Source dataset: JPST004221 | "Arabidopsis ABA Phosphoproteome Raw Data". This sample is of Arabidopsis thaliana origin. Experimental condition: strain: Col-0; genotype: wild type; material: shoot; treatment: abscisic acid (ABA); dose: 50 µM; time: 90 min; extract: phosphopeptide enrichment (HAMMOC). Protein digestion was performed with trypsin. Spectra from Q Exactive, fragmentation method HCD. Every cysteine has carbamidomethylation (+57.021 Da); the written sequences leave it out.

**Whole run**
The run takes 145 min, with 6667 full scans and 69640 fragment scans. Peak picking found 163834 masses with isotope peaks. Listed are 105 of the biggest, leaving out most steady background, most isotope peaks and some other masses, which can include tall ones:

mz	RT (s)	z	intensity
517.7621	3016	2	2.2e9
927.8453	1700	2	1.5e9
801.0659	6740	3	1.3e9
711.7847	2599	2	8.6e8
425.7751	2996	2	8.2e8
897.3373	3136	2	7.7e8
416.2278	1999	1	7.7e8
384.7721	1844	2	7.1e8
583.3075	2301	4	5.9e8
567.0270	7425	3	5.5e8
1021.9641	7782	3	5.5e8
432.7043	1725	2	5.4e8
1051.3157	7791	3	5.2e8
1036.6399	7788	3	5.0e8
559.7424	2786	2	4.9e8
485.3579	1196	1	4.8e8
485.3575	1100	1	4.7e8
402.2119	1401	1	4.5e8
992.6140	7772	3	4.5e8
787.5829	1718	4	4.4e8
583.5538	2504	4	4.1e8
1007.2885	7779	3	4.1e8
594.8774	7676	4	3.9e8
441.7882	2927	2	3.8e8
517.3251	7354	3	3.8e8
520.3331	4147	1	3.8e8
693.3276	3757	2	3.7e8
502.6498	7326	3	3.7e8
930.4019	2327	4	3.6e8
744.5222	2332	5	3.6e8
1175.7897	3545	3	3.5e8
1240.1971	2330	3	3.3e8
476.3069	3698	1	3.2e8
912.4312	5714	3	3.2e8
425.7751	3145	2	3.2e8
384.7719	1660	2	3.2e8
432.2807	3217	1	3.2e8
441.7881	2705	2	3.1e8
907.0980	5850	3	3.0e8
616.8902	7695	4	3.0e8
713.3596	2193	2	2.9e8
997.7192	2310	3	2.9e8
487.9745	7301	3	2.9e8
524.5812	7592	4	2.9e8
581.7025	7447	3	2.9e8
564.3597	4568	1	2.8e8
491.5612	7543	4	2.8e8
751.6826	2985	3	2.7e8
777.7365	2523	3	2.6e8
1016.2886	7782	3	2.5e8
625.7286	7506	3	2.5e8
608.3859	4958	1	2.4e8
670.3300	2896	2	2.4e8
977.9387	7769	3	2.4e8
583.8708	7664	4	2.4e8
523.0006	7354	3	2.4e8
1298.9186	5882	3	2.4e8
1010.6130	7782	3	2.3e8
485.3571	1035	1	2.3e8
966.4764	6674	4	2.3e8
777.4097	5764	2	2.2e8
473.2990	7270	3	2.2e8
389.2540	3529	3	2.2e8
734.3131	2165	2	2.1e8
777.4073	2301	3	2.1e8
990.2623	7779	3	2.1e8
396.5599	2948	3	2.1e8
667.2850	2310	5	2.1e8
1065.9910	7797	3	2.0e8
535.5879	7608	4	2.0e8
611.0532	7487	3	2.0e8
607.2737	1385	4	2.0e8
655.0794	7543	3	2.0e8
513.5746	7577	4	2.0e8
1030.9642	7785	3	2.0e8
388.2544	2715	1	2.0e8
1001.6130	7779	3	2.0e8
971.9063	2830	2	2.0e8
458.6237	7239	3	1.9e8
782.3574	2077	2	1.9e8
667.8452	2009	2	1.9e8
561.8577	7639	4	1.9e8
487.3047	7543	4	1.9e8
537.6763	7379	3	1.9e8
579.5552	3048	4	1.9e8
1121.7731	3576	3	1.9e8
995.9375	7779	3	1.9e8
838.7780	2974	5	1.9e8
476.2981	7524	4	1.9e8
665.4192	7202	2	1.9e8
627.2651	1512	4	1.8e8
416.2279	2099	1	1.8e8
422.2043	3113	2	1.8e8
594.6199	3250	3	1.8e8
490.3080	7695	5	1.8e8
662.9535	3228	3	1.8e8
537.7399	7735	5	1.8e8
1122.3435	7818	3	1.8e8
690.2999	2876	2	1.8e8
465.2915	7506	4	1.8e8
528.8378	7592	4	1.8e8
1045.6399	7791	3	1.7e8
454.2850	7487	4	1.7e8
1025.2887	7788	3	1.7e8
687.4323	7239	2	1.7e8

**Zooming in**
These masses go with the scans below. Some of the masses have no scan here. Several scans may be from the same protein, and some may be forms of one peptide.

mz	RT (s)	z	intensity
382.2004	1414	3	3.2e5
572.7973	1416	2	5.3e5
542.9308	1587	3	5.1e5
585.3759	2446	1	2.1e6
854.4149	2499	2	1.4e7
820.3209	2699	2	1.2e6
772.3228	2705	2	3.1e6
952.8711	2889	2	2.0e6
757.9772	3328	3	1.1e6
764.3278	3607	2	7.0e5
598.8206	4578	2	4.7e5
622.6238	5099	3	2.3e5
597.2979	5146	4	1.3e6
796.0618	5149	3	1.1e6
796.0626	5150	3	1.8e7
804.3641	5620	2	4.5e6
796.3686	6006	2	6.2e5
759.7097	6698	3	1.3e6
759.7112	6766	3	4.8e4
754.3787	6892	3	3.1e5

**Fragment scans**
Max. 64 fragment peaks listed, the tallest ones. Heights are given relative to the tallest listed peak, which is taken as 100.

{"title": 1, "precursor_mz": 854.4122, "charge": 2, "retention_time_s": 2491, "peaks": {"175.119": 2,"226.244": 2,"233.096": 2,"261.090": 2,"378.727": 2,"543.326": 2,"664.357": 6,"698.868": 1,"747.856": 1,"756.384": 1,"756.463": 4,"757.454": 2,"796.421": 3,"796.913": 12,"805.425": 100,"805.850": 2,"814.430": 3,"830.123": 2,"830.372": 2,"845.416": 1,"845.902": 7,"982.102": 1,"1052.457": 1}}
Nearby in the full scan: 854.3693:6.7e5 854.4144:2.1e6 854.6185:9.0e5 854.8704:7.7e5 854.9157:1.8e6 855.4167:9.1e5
Sequences that fit: {"NVS[+79.9663]GALQSDGRPVATR": "85%", "NVSGALQS[+79.9663]DGRPVATR": "5%"}
Positional isomers that this scan does not fully resolve.
From: a variant or close relative of non-specific serine/threonine protein kinase (At3g23310, Q9LW66)
Peak annotations (first sequence): 805.425 = parent-H3PO4++; 845.902 = parent-NH3++; 664.357 = y13++; 543.326 = y5; 175.119 = y1; 698.868 = y14-H3PO4++; 845.416 = parent-H2O++; 747.856 = y14++

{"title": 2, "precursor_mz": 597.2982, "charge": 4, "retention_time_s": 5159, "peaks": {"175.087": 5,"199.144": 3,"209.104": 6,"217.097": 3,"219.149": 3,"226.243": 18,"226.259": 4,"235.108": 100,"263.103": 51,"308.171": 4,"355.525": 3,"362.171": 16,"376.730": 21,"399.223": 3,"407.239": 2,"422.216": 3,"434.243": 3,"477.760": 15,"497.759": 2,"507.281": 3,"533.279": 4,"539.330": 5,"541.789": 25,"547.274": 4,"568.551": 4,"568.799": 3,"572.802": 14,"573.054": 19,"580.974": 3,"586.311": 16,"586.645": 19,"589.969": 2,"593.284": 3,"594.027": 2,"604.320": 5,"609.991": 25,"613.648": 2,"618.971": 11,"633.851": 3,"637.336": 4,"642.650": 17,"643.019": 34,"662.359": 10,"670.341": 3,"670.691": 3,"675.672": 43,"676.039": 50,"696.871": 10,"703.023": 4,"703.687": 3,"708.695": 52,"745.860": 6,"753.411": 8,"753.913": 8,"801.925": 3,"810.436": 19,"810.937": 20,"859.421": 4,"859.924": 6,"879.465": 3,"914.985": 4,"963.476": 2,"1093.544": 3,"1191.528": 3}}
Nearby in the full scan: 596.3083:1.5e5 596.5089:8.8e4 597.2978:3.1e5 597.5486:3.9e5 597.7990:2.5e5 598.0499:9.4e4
Sequences that fit: {"DFVVAHNLS[+79.9663]GALQSDGRPVAPR": "99%"}
From: non-specific serine/threonine protein kinase (At3g23310, Q9LW66)
Peak annotations: 235.108 = a2; 708.695 = y20+++; 263.103 = b2; 675.672 = y19+++; 541.789 = y10++; 376.730 = y7++; 810.937 = y16-H3PO4++ isotope; 573.054 = parent-H3PO4++++ isotope; 810.436 = y16-H3PO4++; 642.650 = y18+++; 362.171 = b3; 477.760 = y9++; 572.802 = parent-H3PO4++++; 618.971 = y17+++; 696.871 = y14-H3PO4++; 662.359 = y13++; 753.913 = y15-H3PO4++ isotope; 753.411 = y15-H3PO4++; 745.860 = y14++; 209.104 = internal AH; 859.924 = y16++ isotope; 539.330 = y5; 533.279 = y10-NH3++; 547.274 = b11-H3PO4++; 859.421 = y16++; 308.171 = internal VAH; 1093.544 = b11-H3PO4; 1191.528 = b11; 199.144 = internal VV; 633.851 = y12++; 399.223 = y11+++; 422.216 = internal VAHN; 434.243 = y8++; 407.239 = internal VVAH; 963.476 = y18++

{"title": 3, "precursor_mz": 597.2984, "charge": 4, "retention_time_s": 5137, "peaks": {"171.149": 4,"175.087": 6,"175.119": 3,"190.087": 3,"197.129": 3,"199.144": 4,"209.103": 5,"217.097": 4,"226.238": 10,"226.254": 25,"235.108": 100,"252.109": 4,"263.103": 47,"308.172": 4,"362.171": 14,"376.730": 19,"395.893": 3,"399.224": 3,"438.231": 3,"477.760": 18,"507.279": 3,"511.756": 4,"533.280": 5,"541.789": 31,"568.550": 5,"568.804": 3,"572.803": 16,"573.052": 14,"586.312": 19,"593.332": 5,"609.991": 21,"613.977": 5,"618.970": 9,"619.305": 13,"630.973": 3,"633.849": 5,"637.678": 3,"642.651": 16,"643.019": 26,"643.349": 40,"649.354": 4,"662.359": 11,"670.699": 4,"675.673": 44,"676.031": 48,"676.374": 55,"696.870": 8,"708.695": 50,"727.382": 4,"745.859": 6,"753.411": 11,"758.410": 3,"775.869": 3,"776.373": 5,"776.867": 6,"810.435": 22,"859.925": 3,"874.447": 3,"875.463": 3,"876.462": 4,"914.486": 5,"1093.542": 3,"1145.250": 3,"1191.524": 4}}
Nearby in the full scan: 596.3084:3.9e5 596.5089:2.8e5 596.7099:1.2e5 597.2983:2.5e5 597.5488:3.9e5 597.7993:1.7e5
Same precursor as scan 2 and at about the same time. Recurring here: scan 2's y11+++, y12++, y13++, y14++, y17+++, y18+++, y19+++ and y20+++.
Sequences that fit: {"DFVVAHNLS[+79.9663]GALQSDGRPVAPR": "99%"}
From: non-specific serine/threonine protein kinase (At3g23310, Q9LW66)
Peak annotations: 235.108 = a2; 708.695 = y20+++; 263.103 = b2; 675.673 = y19+++; 541.789 = y10++; 810.435 = y16-H3PO4++; 376.730 = y7++; 477.760 = y9++; 572.803 = parent-H3PO4++++; 642.651 = y18+++; 573.052 = parent-H3PO4++++ isotope; 362.171 = b3; 619.305 = y17+++ isotope; 753.411 = y15-H3PO4++; 662.359 = y13++; 618.970 = y17+++; 696.870 = y14-H3PO4++; 745.859 = y14++; 533.280 = y10-NH3++; 209.103 = internal AH; 914.486 = y18-H3PO4++; 633.849 = y12++; 171.149 = internal VV-CO; 308.172 = internal VAH; 252.109 = internal HN; 1191.524 = b11; 511.756 = b10-H3PO4++; 199.144 = internal VV; 399.224 = y11+++; 1093.542 = b11-H3PO4; 175.119 = y1; 197.129 = internal PV

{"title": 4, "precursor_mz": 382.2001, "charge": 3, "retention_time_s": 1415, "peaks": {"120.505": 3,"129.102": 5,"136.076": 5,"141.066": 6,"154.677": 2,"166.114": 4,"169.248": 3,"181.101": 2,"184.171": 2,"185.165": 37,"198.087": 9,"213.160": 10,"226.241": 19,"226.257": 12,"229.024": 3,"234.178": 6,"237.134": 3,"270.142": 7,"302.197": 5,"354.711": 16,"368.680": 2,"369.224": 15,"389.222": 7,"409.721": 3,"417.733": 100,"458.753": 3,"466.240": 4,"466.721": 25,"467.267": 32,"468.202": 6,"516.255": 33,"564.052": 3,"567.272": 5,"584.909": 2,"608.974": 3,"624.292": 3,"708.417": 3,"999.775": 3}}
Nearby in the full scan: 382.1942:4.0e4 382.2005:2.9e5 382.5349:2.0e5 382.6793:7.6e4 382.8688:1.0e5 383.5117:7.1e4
Sequences that fit: {"LVGS[+79.9663]PNKPPR": "98%"}
From: Mechanosensitive ion channel protein 10 (MSL10, Q9LYG9)
Peak annotations: 417.733 = y8-H3PO4++; 185.165 = a2; 516.255 = y9++; 467.267 = y9-H3PO4++; 466.721 = y8++; 354.711 = y6++; 369.224 = y3; 213.160 = b2; 389.222 = y7-H3PO4++; 708.417 = y6

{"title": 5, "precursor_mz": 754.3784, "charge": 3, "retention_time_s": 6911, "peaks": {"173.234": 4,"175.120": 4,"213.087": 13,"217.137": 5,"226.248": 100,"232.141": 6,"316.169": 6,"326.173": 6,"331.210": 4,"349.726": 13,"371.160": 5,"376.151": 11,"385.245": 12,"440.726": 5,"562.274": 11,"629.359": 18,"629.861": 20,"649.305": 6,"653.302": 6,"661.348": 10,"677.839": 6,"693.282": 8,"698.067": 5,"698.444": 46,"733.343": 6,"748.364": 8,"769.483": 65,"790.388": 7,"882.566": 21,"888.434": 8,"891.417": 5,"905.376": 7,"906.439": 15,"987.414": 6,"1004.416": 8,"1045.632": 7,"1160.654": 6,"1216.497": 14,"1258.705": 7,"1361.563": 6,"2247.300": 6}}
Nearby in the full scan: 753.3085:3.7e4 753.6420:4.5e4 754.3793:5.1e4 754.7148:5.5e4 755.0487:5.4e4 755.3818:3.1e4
Sequences that fit: {"MLAYS[+79.9663]TVGTPDYIAPEVLLK": "60%", "MLAYST[+79.9663]VGTPDYIAPEVLLK": "25%", "MLAYSTVGT[+79.9663]PDYIAPEVLLK": "5%"}
Positional isomers that this scan does not fully resolve.
From: non-specific serine/threonine protein kinase (At3g23310, Q9LW66)
Peak annotations (first sequence): 769.483 = y7; 698.444 = y6; 882.566 = y8; 629.861 = y11++ isotope; 629.359 = y11++; 906.439 = b9-H3PO4; 1216.497 = b11; 213.087 = internal PD; 349.726 = y6++; 385.245 = y7++; 376.151 = internal PDY; 1004.416 = b9; 1045.632 = y9; 316.169 = b3; 649.305 = b6-H3PO4; 1160.654 = y10; 326.173 = internal PEV; 217.137 = a2

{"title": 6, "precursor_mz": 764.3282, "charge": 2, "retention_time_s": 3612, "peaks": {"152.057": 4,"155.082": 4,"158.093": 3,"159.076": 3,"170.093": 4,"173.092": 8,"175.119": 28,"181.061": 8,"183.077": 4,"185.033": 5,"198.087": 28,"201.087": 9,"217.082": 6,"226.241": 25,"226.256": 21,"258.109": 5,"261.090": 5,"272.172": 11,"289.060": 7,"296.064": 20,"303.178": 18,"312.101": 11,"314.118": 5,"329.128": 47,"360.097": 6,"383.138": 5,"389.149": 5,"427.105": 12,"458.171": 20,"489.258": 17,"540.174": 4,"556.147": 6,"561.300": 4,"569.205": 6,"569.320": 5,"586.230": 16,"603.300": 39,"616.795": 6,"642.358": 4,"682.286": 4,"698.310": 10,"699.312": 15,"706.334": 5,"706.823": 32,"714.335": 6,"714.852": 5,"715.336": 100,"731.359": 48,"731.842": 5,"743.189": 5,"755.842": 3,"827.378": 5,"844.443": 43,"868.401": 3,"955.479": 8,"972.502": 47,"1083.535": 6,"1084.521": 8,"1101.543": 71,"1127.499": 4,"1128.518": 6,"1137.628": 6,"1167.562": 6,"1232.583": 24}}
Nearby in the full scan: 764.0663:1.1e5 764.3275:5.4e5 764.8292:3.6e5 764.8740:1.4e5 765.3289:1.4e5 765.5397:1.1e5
Sequences that fit: {"S[+79.9663]QMEQLQNWQR": "99%"}
From: non-specific serine/threonine protein kinase (At3g23310, Q9LW66)
Peak annotations: 715.336 = parent-H3PO4++; 1101.543 = y8; 731.359 = y5; 972.502 = y7; 329.128 = b3-H3PO4; 844.443 = y6; 603.300 = y4; 198.087 = b2-H3PO4; 175.119 = y1; 1232.583 = y9; 296.064 = b2; 458.171 = b4-H3PO4; 303.178 = y2; 489.258 = y3; 586.230 = b5-H3PO4; 699.312 = b6-H3PO4; 427.105 = b3; 955.479 = y7-NH3; 1084.521 = y8-NH3; 1083.535 = y8-H2O; 556.147 = b4; 714.335 = y5-NH3; 616.795 = y9++; 827.378 = b7-H3PO4; 258.109 = internal EQ; 389.149 = internal QME; 261.090 = internal ME; 1127.499 = b9-H3PO4; 158.093 = y1-NH3

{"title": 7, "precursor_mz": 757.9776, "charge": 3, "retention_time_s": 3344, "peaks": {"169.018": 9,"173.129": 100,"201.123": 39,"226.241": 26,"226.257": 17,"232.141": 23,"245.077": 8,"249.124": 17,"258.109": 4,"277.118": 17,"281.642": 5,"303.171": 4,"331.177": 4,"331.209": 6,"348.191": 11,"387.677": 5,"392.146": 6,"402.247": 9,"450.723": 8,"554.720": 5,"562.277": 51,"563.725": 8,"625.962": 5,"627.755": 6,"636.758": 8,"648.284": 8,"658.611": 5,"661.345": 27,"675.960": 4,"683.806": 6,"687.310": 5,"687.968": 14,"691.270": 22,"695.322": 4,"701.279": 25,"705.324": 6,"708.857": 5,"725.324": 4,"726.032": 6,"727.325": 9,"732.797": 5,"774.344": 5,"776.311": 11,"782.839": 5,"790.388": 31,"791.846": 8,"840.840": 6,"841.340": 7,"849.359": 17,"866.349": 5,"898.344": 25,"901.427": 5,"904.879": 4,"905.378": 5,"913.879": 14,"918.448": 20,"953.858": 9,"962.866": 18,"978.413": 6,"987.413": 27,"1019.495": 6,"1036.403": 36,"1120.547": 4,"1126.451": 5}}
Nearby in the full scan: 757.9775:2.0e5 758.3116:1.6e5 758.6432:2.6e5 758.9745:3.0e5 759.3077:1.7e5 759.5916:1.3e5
Sequences that fit: {"SLFEDESASSTTSHQGS[+79.9663]FM[+15.9949]K": "35%", "SLFEDESAS[+79.9663]STTSHQGSFM[+15.9949]K": "15%", "SLFEDESASS[+79.9663]TTSHQGSFM[+15.9949]K": "15%", "SLFEDESASSTTS[+79.9663]HQGSFM[+15.9949]K": "10%"}
Positional isomers that this scan does not fully resolve.
From: non-specific serine/threonine protein kinase (At3g23310, Q9LW66), if the peptide is right
Peak annotations (first sequence): 173.129 = a2; 201.123 = b2; 1036.403 = y18++; 987.413 = y18-H3PO4++; 898.344 = y16++; 691.270 = y18+++; 962.866 = y17++; 849.359 = y16-H3PO4++; 277.118 = y2-NH3; 913.879 = y17-H3PO4++; 348.191 = b3; 776.311 = y14++; 727.325 = y14-H3PO4++; 953.858 = y17-H2O++; 791.846 = y15-H3PO4++; 648.284 = y12-H3PO4++; 245.077 = internal ED; 841.340 = y15++ isotope; 392.146 = internal FED; 683.806 = y13-H3PO4++; 840.840 = y15++; 732.797 = y13++; 866.349 = y16-CH4SO++; 725.324 = parent-H3PO4+++; 695.322 = y6-H3PO4

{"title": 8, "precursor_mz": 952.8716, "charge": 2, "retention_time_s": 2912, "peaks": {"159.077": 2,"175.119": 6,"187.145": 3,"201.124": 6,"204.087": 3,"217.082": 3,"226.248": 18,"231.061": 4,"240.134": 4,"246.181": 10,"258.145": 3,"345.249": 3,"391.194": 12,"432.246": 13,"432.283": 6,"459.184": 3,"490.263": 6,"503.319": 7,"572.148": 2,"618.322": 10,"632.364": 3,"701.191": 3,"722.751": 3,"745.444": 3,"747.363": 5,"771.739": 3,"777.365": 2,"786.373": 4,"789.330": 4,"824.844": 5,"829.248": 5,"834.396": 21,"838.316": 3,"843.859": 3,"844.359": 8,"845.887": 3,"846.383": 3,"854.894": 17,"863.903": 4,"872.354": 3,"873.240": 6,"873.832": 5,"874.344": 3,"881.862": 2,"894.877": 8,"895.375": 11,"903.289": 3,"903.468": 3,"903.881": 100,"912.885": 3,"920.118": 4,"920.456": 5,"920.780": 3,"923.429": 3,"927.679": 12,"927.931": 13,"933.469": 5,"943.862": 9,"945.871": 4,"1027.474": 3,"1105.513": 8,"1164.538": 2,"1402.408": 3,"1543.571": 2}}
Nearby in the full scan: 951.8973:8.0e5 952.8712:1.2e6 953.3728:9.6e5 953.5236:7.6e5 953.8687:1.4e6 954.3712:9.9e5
Sequences that fit: {"SAANDS[+79.9663]DHS[+79.9663]DLEASVVK": "99%"}
From: Transcription factor MYC3 (MYC3, Q9FIP9)
Peak annotations: 903.881 = parent-H3PO4++; 246.181 = y2; 943.862 = parent-H2O++; 503.319 = y5; 432.283 = y4; 824.844 = y15-H3PO4++; 873.832 = y15++; 789.330 = y14-H3PO4++; 240.134 = internal ASV-H2O; 459.184 = b5; 345.249 = y3; 745.444 = y7; 838.316 = y14++; 771.739 = b14-H2O++; 258.145 = internal ASV; 1027.474 = y9; 1402.408 = b12; 632.364 = y6; 1164.538 = y10; 159.077 = b2; 1543.571 = y13-H2O

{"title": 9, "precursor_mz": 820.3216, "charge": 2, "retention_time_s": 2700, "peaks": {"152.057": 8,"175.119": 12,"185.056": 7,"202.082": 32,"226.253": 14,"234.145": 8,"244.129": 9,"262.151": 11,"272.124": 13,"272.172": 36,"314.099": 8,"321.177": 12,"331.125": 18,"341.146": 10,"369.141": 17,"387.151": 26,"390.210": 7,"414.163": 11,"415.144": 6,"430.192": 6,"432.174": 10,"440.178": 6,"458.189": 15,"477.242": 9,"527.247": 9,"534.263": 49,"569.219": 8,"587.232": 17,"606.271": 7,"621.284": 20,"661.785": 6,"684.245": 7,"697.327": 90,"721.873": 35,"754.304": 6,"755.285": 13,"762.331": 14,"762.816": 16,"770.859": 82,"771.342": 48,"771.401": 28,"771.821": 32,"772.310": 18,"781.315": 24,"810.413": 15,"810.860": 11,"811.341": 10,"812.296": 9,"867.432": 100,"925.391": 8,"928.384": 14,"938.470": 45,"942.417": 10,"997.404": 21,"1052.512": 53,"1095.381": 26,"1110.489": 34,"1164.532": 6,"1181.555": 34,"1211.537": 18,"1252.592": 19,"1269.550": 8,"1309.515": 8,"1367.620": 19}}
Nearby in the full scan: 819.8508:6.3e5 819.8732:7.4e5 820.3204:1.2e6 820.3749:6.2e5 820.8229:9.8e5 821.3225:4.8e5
Sequences that fit: {"SNETLS[+79.9663]FCGNESSK": "99%"}
From: Transcription factor MYC3 (MYC3, Q9FIP9)
Peak annotations: 1110.489 = y10-H3PO4; 202.082 = b2; 1095.381 = y9; 781.315 = y7; 997.404 = y9-H3PO4; 621.284 = y6; 1211.537 = y11-H3PO4; 331.125 = b3; 928.384 = y8; 321.177 = y3; 414.163 = b4-H2O; 432.174 = b4; 527.247 = b5-H2O; 234.145 = y2; 314.099 = b3-NH3; 1309.515 = y11; 606.271 = y11-H3PO4++; 185.056 = b2-NH3; 415.144 = b4-NH3

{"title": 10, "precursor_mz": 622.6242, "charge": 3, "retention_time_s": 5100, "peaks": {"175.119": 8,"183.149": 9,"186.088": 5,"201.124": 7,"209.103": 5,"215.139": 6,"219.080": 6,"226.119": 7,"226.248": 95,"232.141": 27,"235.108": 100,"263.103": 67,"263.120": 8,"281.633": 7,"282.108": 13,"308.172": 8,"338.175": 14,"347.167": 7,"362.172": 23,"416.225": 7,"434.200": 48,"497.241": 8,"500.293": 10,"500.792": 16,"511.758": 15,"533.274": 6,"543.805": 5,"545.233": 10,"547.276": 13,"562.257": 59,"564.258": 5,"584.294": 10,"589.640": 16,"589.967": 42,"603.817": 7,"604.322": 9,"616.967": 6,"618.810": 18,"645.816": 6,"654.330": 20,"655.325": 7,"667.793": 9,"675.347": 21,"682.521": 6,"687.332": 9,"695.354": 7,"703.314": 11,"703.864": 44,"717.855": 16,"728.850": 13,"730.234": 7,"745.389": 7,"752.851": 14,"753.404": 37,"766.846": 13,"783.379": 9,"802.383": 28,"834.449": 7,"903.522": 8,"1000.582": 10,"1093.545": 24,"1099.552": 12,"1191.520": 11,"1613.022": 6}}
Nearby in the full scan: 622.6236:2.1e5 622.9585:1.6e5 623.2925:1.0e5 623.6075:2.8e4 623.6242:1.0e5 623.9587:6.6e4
Compared with scan 2, this peptide measures about 520.31 Da lighter. Recurring here: scan 2's b2, b3 and b11. Moved by the same mass, divided by the ion's charge: that scan's y10++ to 281.633 (y5++ here), y18++ to 703.314 (y13++ here).
Sequences that fit: {"DFVVAHNLS[+79.9663]GALQSDGR": "99%"}
From: non-specific serine/threonine protein kinase (At3g23310, Q9LW66)
Peak annotations: 235.108 = a2; 263.103 = b2; 562.257 = y5; 434.200 = y4; 703.864 = y14-H3PO4++; 589.967 = parent-H3PO4+++; 802.383 = y15++; 232.141 = y2; 1093.545 = b11-H3PO4; 362.172 = b3; 675.347 = y6; 654.330 = y13-H3PO4++; 618.810 = y12-H3PO4++; 511.758 = b10-H3PO4++; 338.175 = y6++; 752.851 = y14++; 547.276 = b11-H3PO4++; 1099.552 = y11-H3PO4; 1191.520 = b11; 703.314 = y13++; 545.233 = y5-NH3; 667.793 = y12++; 604.322 = b12-H3PO4++ isotope; 783.379 = b7; 175.119 = y1; 308.172 = internal VAH; 603.817 = b12-H3PO4++; 281.633 = y5++; 347.167 = y3; 209.103 = internal AH

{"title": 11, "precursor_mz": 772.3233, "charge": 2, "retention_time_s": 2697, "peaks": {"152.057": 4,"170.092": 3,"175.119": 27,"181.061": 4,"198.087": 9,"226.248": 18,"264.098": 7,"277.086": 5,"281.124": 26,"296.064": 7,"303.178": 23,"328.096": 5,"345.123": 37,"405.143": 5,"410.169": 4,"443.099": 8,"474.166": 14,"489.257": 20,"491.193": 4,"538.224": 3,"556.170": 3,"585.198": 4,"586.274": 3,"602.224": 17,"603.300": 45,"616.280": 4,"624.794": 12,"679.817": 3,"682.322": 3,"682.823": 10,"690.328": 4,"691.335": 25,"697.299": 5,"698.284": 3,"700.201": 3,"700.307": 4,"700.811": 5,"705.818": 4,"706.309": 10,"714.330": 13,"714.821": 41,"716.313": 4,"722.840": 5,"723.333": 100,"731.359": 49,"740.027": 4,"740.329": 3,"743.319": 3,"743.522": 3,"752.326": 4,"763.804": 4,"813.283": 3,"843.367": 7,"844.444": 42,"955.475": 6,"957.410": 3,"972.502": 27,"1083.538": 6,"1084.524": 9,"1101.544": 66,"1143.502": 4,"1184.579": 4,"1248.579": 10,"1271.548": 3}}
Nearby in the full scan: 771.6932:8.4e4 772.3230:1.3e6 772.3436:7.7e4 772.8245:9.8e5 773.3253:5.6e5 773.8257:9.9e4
Relative to scan 6, the neutral mass is about 15.99 Da heavier. The peaks in common include that scan's y1, y2, y3, y4, y5, y6, y7 and y8. Moved by the same mass, divided by the ion's charge: that scan's b3 to 443.099, y9 to 1248.579, y9++ to 624.794.
Sequences that fit: {"S[+79.9663]QM[+15.9949]EQLQNWQR": "99%"}
From: non-specific serine/threonine protein kinase (At3g23310, Q9LW66)
Peak annotations: 723.333 = parent-H3PO4++; 1101.544 = y8; 731.359 = y5; 603.300 = y4; 844.444 = y6; 345.123 = b3-H3PO4; 972.502 = y7; 175.119 = y1; 303.178 = y2; 489.257 = y3; 602.224 = b5-H3PO4; 474.166 = b4-H3PO4; 714.330 = y5-NH3; 624.794 = y9++; 1248.579 = y9; 198.087 = b2-H3PO4; 1084.524 = y8-NH3; 443.099 = b3; 843.367 = b7-H3PO4; 296.064 = b2; 1083.538 = y8-H2O; 955.475 = y7-NH3; 405.143 = internal QM[+15.9949]E; 277.086 = internal M[+15.9949]E; 616.280 = y9-NH3++; 1184.579 = y9-CH4SO; 763.804 = parent-NH3++; 957.410 = b8-H3PO4; 586.274 = y4-NH3; 1271.548 = b10-H3PO4; 679.817 = y10-H2O++; 700.201 = b5; 813.283 = b6

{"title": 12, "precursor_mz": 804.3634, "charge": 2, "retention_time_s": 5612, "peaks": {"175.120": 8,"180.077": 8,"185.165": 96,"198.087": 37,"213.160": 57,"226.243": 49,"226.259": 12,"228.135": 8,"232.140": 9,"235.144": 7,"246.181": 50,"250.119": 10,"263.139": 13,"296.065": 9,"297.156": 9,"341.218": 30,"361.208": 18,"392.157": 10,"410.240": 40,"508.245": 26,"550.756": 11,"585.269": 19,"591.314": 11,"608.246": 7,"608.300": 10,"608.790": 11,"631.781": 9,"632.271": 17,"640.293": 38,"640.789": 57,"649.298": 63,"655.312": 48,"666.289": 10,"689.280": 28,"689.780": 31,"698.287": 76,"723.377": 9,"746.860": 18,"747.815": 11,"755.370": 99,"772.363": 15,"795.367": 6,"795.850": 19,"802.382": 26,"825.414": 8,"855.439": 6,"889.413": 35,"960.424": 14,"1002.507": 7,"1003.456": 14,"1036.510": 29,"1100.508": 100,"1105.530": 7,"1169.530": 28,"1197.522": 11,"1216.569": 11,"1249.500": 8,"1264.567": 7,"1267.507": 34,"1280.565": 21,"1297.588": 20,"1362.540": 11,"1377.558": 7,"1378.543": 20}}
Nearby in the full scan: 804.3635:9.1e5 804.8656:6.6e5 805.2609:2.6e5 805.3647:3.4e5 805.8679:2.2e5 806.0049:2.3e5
Sequences that fit: {"LVQS[+79.9663]PNSFFM[+15.9949]DVK": "99%"}
From: Small ribosomal subunit protein eS27z (RPS27A, O64650) (or a close relative)
Peak annotations: 1100.508 = y9; 755.370 = parent-H3PO4++; 185.165 = a2; 698.287 = y11++; 649.298 = y11-H3PO4++; 213.160 = b2; 246.181 = y2; 655.312 = y5; 410.240 = b4-H3PO4; 889.413 = y7; 1267.507 = y10; 689.780 = y11-NH3++; 341.218 = b3; 1036.510 = y9-CH4SO; 689.280 = y11-H2O++; 1169.530 = y10-H3PO4; 802.382 = y6; 508.245 = y4; 1297.588 = y11-H3PO4; 1378.543 = y11-NH3; 585.269 = y10-H3PO4++; 795.850 = parent-NH3++; 361.208 = y3; 772.363 = parent-CH4SO++; 1003.456 = y8; 747.815 = y12++; 591.314 = y5-CH4SO; 550.756 = y9++; 1362.540 = b11; 666.289 = y11-CH4SO++; 296.065 = internal QS[+79.9663]; 825.414 = y7-CH4SO; 228.135 = internal VQ; 1249.500 = y10-H2O; 1377.558 = y11-H2O; 1264.567 = b11-H3PO4; 1002.507 = b9-H3PO4; 855.439 = b8-H3PO4

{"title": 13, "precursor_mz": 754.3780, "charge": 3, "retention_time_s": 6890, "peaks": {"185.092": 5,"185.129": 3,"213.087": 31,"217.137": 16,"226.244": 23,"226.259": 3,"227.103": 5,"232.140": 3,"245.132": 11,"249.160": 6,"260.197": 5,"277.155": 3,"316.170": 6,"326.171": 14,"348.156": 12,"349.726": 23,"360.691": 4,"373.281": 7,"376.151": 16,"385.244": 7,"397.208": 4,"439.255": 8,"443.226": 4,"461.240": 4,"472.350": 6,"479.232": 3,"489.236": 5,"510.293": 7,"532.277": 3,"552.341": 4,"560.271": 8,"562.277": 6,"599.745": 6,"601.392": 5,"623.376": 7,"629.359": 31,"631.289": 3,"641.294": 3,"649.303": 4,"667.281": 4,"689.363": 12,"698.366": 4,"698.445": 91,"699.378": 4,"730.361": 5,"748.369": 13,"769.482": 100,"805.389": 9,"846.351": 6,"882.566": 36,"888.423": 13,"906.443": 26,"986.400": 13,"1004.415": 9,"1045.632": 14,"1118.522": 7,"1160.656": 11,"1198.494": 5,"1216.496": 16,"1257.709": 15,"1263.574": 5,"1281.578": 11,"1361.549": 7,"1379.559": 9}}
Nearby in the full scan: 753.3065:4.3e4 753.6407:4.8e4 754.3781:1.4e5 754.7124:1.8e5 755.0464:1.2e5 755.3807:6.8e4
Sequences that fit: {"MLAYS[+79.9663]TVGTPDYIAPEVLLK": "65%", "MLAYST[+79.9663]VGTPDYIAPEVLLK": "30%"}
Positional isomers that this scan does not fully resolve.
From: non-specific serine/threonine protein kinase (At3g23310, Q9LW66)
Peak annotations (first sequence): 769.482 = y7; 698.445 = y6; 882.566 = y8; 629.359 = y11++; 213.087 = internal PD; 906.443 = b9-H3PO4; 349.726 = y6++; 1216.496 = b11; 376.151 = internal PDY; 217.137 = a2; 1257.709 = y11; 326.171 = internal PEV; 1045.632 = y9; 986.400 = b9-H2O; 748.369 = parent-H2O+++; 245.132 = b2; 1160.656 = y10; 1281.578 = b12-H3PO4; 1004.415 = b9; 1379.559 = b12; 805.389 = b8-H3PO4; 439.255 = internal PEVL; 560.271 = internal PDYIA; 373.281 = y3; 385.244 = y7++; 1361.549 = b12-H2O; 1118.522 = b11-H3PO4; 472.350 = y4; 249.160 = internal YI-CO; 846.351 = b7; 316.170 = b3; 227.103 = internal PE; 489.236 = internal PDYI; 260.197 = y2; 185.092 = internal PD-CO; 1198.494 = b11-H2O; 601.392 = y5; 552.341 = internal PEVLL; 649.303 = b6-H3PO4; 397.208 = internal APEV; 185.129 = internal LA; 277.155 = internal YI; 479.232 = b4

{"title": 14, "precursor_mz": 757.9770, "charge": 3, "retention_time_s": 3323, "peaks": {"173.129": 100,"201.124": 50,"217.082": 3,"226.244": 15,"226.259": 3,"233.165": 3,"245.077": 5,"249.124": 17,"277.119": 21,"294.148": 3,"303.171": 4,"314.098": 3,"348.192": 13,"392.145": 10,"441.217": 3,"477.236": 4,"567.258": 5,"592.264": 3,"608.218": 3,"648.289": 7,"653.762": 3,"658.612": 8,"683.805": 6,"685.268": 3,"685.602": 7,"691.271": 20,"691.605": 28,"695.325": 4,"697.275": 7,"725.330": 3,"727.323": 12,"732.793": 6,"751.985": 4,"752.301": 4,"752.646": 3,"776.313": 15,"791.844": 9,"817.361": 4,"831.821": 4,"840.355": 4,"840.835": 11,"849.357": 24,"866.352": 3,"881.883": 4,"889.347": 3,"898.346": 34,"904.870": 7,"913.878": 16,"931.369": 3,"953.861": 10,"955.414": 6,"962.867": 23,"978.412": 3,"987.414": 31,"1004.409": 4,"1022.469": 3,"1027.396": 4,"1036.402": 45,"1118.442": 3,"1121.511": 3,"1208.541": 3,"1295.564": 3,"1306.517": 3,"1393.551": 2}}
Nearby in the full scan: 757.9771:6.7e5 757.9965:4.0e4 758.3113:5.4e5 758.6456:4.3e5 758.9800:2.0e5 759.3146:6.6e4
Sequences that fit: {"SLFEDESASSTTSHQGS[+79.9663]FM[+15.9949]K": "95%"}
From: non-specific serine/threonine protein kinase (At3g23310, Q9LW66)
Peak annotations: 173.129 = a2; 201.124 = b2; 1036.402 = y18++; 898.346 = y16++; 987.414 = y18-H3PO4++; 691.605 = y18+++ isotope; 849.357 = y16-H3PO4++; 962.867 = y17++; 277.119 = y2-NH3; 691.271 = y18+++; 913.878 = y17-H3PO4++; 776.313 = y14++; 348.192 = b3; 727.323 = y14-H3PO4++; 840.835 = y15++; 953.861 = y17-H2O++; 392.145 = internal FED; 791.844 = y15-H3PO4++; 648.289 = y12-H3PO4++; 697.275 = y12++; 732.793 = y13++; 683.805 = y13-H3PO4++; 245.077 = internal ED; 567.258 = y5-H3PO4; 831.821 = y15-H2O++; 1027.396 = y18-H2O++; 752.301 = parent-NH3+++; 477.236 = b4; 695.325 = y6-H3PO4; 1004.409 = y18-CH4SO++; 441.217 = y3; 592.264 = b5; 653.762 = y11++; 866.352 = y7-CH4SO; 1118.442 = y9; 1121.511 = y10-H3PO4; 1295.564 = y12-H3PO4; 1208.541 = y11-H3PO4; 1306.517 = y11; 294.148 = y2; 608.218 = y4; 217.082 = internal ES; 889.347 = y16-H2O++; 1393.551 = y12

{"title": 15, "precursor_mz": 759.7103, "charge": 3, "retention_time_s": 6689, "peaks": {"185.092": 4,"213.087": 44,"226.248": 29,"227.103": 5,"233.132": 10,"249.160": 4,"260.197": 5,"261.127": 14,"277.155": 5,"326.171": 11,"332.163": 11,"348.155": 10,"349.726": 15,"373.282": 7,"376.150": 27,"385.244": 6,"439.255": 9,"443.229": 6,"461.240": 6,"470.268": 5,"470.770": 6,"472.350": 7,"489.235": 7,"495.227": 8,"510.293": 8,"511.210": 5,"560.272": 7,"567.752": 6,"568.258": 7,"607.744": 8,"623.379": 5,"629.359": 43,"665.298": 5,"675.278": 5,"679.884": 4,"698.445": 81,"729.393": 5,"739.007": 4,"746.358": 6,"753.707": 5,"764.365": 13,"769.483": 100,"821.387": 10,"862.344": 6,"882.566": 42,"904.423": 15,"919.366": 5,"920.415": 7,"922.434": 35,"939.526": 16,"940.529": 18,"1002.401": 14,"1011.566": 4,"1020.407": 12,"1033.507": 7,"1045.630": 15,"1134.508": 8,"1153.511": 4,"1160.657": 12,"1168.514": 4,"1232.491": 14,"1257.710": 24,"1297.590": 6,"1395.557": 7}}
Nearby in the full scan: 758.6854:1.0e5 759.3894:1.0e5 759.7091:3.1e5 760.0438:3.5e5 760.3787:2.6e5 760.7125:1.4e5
Sequences that fit: {"M[+15.9949]LAYS[+79.9663]TVGTPDYIAPEVLLK": "75%", "M[+15.9949]LAYST[+79.9663]VGTPDYIAPEVLLK": "25%"}
Positional isomers that this scan does not fully resolve.
From: non-specific serine/threonine protein kinase (At3g23310, Q9LW66)
Peak annotations (first sequence): 769.483 = y7; 698.445 = y6; 213.087 = internal PD; 629.359 = y11++; 882.566 = y8; 922.434 = b9-H3PO4; 376.150 = internal PDY; 1257.710 = y11; 349.726 = y6++; 1045.630 = y9; 1002.401 = b9-H2O; 1232.491 = b11; 261.127 = b2; 764.365 = b7-H3PO4; 1160.657 = y10; 1020.407 = b9; 326.171 = internal PEV; 332.163 = b3; 233.132 = a2; 821.387 = b8-H3PO4; 439.255 = internal PEVL; 495.227 = b4; 1134.508 = b11-H3PO4; 373.282 = y3; 489.235 = internal PDYI; 1395.557 = b12; 472.350 = y4; 560.272 = internal PDYIA; 862.344 = b7; 385.244 = y7++; 665.298 = b6-H3PO4; 227.103 = internal PE; 277.155 = internal YI; 260.197 = y2; 753.707 = parent-H2O+++; 919.366 = b8; 249.160 = internal YI-CO; 679.884 = y12++; 185.092 = internal PD-CO

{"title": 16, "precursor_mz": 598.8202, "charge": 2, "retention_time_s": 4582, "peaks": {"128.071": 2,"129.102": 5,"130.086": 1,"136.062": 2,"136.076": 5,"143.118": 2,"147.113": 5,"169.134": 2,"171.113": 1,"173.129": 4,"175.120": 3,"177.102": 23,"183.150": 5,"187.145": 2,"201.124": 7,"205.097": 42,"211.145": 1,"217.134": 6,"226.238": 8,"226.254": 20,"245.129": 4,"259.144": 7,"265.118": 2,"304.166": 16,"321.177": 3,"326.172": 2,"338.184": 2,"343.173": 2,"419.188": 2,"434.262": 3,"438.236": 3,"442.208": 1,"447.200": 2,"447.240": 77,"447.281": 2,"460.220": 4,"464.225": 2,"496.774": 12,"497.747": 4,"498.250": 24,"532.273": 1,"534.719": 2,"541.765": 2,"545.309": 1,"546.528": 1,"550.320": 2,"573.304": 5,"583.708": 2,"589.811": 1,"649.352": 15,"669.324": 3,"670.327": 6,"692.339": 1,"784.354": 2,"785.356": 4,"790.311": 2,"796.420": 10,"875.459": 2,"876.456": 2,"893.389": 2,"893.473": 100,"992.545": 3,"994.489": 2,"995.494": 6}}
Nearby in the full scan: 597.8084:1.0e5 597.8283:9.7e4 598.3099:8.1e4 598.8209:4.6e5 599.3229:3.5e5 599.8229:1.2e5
Sequences that fit: {"GFVPFSQISSK": "99%"}
From: Small ribosomal subunit protein bS1c (RPS1, Q93VC7)
Peak annotations: 893.473 = y8; 447.240 = y8++; 205.097 = b2; 177.102 = a2; 304.166 = b3; 649.352 = y6; 496.774 = y9++; 796.420 = y7; 201.124 = internal IS; 217.134 = internal PF-CO; 129.102 = y1-H2O; 147.113 = y1; 573.304 = internal PFSQI; 245.129 = internal PF; 460.220 = internal PFSQ; 173.129 = internal IS-CO; 438.236 = y8-H2O++; 992.545 = y9; 434.262 = y4; 321.177 = y3; 876.456 = b8; 875.459 = y8-H2O; 130.086 = y1-NH3; 589.811 = parent-H2O++

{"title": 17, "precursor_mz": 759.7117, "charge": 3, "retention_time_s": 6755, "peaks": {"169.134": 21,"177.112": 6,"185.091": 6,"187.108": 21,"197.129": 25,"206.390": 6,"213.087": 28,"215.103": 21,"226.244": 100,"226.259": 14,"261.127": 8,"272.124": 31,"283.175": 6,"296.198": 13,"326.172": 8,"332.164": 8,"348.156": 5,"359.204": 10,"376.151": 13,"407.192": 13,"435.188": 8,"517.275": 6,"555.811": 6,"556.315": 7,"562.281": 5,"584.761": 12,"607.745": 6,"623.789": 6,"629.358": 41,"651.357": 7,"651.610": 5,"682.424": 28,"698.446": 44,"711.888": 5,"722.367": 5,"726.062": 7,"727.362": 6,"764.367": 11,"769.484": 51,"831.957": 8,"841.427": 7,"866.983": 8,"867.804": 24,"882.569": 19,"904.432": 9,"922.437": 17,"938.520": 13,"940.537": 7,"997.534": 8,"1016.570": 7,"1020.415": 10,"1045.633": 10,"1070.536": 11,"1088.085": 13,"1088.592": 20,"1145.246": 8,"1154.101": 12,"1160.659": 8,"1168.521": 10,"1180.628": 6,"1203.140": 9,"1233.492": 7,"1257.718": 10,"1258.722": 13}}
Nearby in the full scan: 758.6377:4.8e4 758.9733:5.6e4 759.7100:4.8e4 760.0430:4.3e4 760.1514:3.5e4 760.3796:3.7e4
Sequences that fit: {"M[+15.9949]LAYS[+79.9663]TVGTPDYIAPEVLLK": "60%", "M[+15.9949]LAYST[+79.9663]VGTPDYIAPEVLLK": "30%", "M[+15.9949]LAYSTVGT[+79.9663]PDYIAPEVLLK": "5%"}
Positional isomers that this scan does not fully resolve.
From: non-specific serine/threonine protein kinase (At3g23310, Q9LW66)
Peak annotations (first sequence): 769.484 = y7; 698.446 = y6; 629.358 = y11++; 197.129 = b2-CH4SO; 882.569 = y8; 922.437 = b9-H3PO4; 376.151 = internal PDY; 1258.722 = y11 isotope; 764.367 = b7-H3PO4; 1020.415 = b9; 1257.718 = y11; 1045.633 = y9; 326.172 = internal PEV; 1160.659 = y10; 332.164 = b3; 261.127 = b2

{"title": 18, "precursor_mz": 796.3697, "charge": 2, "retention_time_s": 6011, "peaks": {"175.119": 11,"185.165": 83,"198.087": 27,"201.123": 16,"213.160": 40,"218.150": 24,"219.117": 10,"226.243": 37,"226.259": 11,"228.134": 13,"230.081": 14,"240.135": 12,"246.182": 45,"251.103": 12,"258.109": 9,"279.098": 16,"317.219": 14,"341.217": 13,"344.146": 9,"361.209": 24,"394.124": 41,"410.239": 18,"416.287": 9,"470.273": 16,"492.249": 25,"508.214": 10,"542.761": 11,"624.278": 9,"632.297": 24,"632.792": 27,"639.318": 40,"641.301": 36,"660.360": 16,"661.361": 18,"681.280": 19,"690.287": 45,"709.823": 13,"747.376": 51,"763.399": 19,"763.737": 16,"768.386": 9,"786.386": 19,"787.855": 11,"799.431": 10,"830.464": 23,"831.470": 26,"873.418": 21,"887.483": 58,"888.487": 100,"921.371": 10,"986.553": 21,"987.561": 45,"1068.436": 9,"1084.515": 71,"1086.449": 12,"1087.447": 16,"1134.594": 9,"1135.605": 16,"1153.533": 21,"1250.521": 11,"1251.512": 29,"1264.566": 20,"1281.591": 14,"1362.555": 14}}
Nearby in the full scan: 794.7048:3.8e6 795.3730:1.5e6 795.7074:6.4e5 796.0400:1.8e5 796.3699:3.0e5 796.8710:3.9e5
Compared with scan 12, the neutral mass is about 15.99 Da lighter. Recurring here: that scan's b2, b3, y2 and y3. Moved by the same mass: that scan's y4 to 492.249, y5 to 639.318, y6 to 786.386, y7 to 873.418, y9 to 1084.515.
Sequences that fit: {"LVQS[+79.9663]PNSFFMDVK": "99%"}
From: Small ribosomal subunit protein eS27z (RPS27A, O64650) (or a close relative)
Peak annotations: 185.165 = a2; 1084.515 = y9; 747.376 = parent-H3PO4++; 690.287 = y11++; 246.182 = y2; 213.160 = b2; 639.318 = y5; 641.301 = y11-H3PO4++; 1251.512 = y10; 492.249 = y4; 361.209 = y3; 1153.533 = y10-H3PO4; 873.418 = y7; 681.280 = y11-H2O++; 786.386 = y6; 410.239 = b4-H3PO4; 1362.555 = y11-NH3; 1281.591 = y11-H3PO4; 341.217 = b3; 228.134 = internal VQ; 787.855 = parent-NH3++; 542.761 = y9++; 508.214 = b4

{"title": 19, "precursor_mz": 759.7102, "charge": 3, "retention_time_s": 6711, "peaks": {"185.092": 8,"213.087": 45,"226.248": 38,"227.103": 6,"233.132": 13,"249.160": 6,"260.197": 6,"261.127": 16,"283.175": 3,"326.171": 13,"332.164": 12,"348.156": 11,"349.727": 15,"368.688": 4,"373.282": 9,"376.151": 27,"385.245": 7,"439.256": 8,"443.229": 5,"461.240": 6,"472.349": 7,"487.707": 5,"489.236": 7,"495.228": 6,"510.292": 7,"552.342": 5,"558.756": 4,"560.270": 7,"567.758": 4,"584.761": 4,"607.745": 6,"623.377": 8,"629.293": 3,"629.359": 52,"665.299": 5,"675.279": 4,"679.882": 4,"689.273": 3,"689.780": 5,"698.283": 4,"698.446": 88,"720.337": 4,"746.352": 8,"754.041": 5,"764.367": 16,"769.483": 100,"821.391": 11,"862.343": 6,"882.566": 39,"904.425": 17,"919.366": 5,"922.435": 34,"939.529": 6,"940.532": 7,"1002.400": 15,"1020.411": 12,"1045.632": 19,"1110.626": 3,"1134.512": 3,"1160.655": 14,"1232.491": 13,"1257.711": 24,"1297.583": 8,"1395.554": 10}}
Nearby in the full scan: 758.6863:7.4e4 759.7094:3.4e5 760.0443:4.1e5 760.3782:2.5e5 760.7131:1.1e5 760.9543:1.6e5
Sequences that fit: {"M[+15.9949]LAYS[+79.9663]TVGTPDYIAPEVLLK": "65%", "M[+15.9949]LAYST[+79.9663]VGTPDYIAPEVLLK": "30%"}
Positional isomers that this scan does not fully resolve.
From: non-specific serine/threonine protein kinase (At3g23310, Q9LW66)
Peak annotations (first sequence): 769.483 = y7; 698.446 = y6; 629.359 = y11++; 213.087 = internal PD; 882.566 = y8; 922.435 = b9-H3PO4; 376.151 = internal PDY; 1257.711 = y11; 1045.632 = y9; 764.367 = b7-H3PO4; 261.127 = b2; 349.727 = y6++; 1002.400 = b9-H2O; 1160.655 = y10; 1232.491 = b11; 233.132 = a2; 326.171 = internal PEV; 332.164 = b3; 1020.411 = b9; 821.391 = b8-H3PO4; 1395.554 = b12; 373.282 = y3; 1297.583 = b12-H3PO4; 439.256 = internal PEVL; 185.092 = internal PD-CO; 560.270 = internal PDYIA; 472.349 = y4; 489.236 = internal PDYI; 385.245 = y7++; 862.343 = b7; 227.103 = internal PE; 260.197 = y2; 495.228 = b4; 552.342 = internal PEVLL; 665.299 = b6-H3PO4; 919.366 = b8; 754.041 = parent-NH3+++; 679.882 = y12++; 1134.512 = b11-H3PO4

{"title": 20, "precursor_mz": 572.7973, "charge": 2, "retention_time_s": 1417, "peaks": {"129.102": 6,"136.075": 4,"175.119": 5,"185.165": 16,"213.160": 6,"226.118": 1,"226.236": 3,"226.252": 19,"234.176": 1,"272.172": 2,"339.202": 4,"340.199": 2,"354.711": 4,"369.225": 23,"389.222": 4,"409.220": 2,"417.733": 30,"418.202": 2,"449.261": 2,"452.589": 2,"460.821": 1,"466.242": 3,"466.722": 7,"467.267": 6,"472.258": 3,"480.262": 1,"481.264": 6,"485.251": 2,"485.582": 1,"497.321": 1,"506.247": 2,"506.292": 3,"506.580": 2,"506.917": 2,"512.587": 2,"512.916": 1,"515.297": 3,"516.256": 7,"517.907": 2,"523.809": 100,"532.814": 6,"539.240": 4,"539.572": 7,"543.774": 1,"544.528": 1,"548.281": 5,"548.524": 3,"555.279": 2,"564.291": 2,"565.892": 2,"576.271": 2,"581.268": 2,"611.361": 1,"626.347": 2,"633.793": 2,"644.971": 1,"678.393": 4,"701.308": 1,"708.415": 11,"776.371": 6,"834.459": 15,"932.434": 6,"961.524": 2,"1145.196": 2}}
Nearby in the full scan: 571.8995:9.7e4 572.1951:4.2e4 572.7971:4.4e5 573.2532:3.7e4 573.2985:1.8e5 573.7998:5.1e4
The same neutral mass as scan 4, in a different charge state and at about the same time. The peaks in common include scan 4's b2, y3, y6, y6++, y8++ and y9++.
Sequences that fit: {"LVGS[+79.9663]PNKPPR": "99%"}
From: Mechanosensitive ion channel protein 10 (MSL10, Q9LYG9)
Peak annotations: 523.809 = parent-H3PO4++; 417.733 = y8-H3PO4++; 369.225 = y3; 185.165 = a2; 834.459 = y8-H3PO4; 708.415 = y6; 466.722 = y8++; 516.256 = y9++; 467.267 = y9-H3PO4++; 776.371 = b7; 932.434 = y8; 213.160 = b2; 175.119 = y1; 339.202 = b4-H3PO4; 354.711 = y6++; 678.393 = b7-H3PO4; 389.222 = y7-H3PO4++; 340.199 = internal PNK; 272.172 = y2; 497.321 = y4; 611.361 = y5

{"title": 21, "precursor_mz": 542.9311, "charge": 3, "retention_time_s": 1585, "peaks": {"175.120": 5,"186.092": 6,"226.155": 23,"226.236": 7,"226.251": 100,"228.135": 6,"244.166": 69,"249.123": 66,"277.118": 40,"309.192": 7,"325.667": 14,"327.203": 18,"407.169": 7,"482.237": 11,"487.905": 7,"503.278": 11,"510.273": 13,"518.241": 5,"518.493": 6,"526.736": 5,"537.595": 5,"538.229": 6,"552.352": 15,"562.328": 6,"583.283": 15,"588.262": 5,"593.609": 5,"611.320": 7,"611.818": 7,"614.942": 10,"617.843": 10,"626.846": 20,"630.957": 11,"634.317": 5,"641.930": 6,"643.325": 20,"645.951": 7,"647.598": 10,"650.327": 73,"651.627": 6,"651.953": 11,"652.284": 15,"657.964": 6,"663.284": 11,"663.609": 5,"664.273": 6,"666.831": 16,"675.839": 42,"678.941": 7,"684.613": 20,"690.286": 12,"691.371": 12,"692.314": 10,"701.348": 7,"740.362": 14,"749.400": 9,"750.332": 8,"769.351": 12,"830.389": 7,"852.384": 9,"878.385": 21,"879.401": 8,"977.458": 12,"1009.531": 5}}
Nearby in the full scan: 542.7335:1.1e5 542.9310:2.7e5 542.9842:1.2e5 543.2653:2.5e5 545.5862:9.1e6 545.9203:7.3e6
Sequences that fit: {"FEETDKQVPKT[+79.9663]PK": "99%"}
From: non-specific serine/threonine protein kinase (At3g23310, Q9LW66)
Peak annotations: 650.327 = y5; 244.166 = y2; 249.123 = a2; 675.839 = y11++; 277.118 = b2; 226.155 = y2-H2O; 878.385 = b7; 643.325 = b11-H3PO4++; 626.846 = y11-H3PO4++; 327.203 = y3-H3PO4; 666.831 = y11-H2O++; 552.352 = y5-H3PO4; 740.362 = y12++; 325.667 = y5++; 510.273 = parent-H3PO4+++; 977.458 = b8; 691.371 = y12-H3PO4++; 503.278 = y8++; 692.314 = b11++; 749.400 = y6; 750.332 = b6; 611.818 = y10++ isotope; 407.169 = y3-H2O; 611.320 = y10++; 228.135 = internal QV; 562.328 = y10-H3PO4++

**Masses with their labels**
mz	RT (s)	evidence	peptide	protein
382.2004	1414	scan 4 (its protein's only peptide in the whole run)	LVGS[+79.9663]PNKPPR	MSL10 (rests on one peptide)
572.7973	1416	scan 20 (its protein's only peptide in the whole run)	LVGS[+79.9663]PNKPPR	MSL10 (rests on one peptide)
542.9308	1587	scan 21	FEETDKQVPKT[+79.9663]PK	non-specific serine/threonine protein kinase (Q9LW66)
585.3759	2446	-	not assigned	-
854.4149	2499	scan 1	NVS[+79.9663]GALQSDGRPVATR (site uncertain)	a variant or close relative of non-specific serine/threonine protein kinase (Q9LW66)
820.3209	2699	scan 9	SNETLS[+79.9663]FCGNESSK	MYC3
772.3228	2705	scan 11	S[+79.9663]QM[+15.9949]EQLQNWQR	non-specific serine/threonine protein kinase (Q9LW66)
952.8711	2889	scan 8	SAANDS[+79.9663]DHS[+79.9663]DLEASVVK	MYC3
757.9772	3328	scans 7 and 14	SLFEDESASSTTSHQGS[+79.9663]FM[+15.9949]K	non-specific serine/threonine protein kinase (Q9LW66)
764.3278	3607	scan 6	S[+79.9663]QMEQLQNWQR	non-specific serine/threonine protein kinase (Q9LW66)
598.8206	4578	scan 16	GFVPFSQISSK	RPS1
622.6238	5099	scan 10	DFVVAHNLS[+79.9663]GALQSDGR	non-specific serine/threonine protein kinase (Q9LW66)
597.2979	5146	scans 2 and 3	DFVVAHNLS[+79.9663]GALQSDGRPVAPR	non-specific serine/threonine protein kinase (Q9LW66)
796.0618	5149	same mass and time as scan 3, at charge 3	DFVVAHNLS[+79.9663]GALQSDGRPVAPR	non-specific serine/threonine protein kinase (Q9LW66)
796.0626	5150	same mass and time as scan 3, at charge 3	DFVVAHNLS[+79.9663]GALQSDGRPVAPR	non-specific serine/threonine protein kinase (Q9LW66)
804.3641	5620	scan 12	LVQS[+79.9663]PNSFFM[+15.9949]DVK	RPS27A (or a close relative)
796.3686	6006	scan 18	LVQS[+79.9663]PNSFFMDVK	RPS27A (or a close relative)
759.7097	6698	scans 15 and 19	M[+15.9949]LAYS[+79.9663]TVGTPDYIAPEVLLK (site uncertain)	non-specific serine/threonine protein kinase (Q9LW66)
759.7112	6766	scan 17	M[+15.9949]LAYS[+79.9663]TVGTPDYIAPEVLLK (site uncertain)	non-specific serine/threonine protein kinase (Q9LW66)
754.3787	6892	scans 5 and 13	MLAYS[+79.9663]TVGTPDYIAPEVLLK (site uncertain)	non-specific serine/threonine protein kinase (Q9LW66)

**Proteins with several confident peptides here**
- Scans 1, 2, 3, 5, 6, 10, 11, 13, 14, 15, 17, 19 and 21: 7 peptides of non-specific serine/threonine protein kinase (At3g23310, Q9LW66) or of its close relatives. Scan 7 may belong here too.
- Scans 8 and 9: 2 peptides of Transcription factor MYC3 (MYC3, Q9FIP9). These scans cover residues 334-347 and 371-387 of its 592 residues.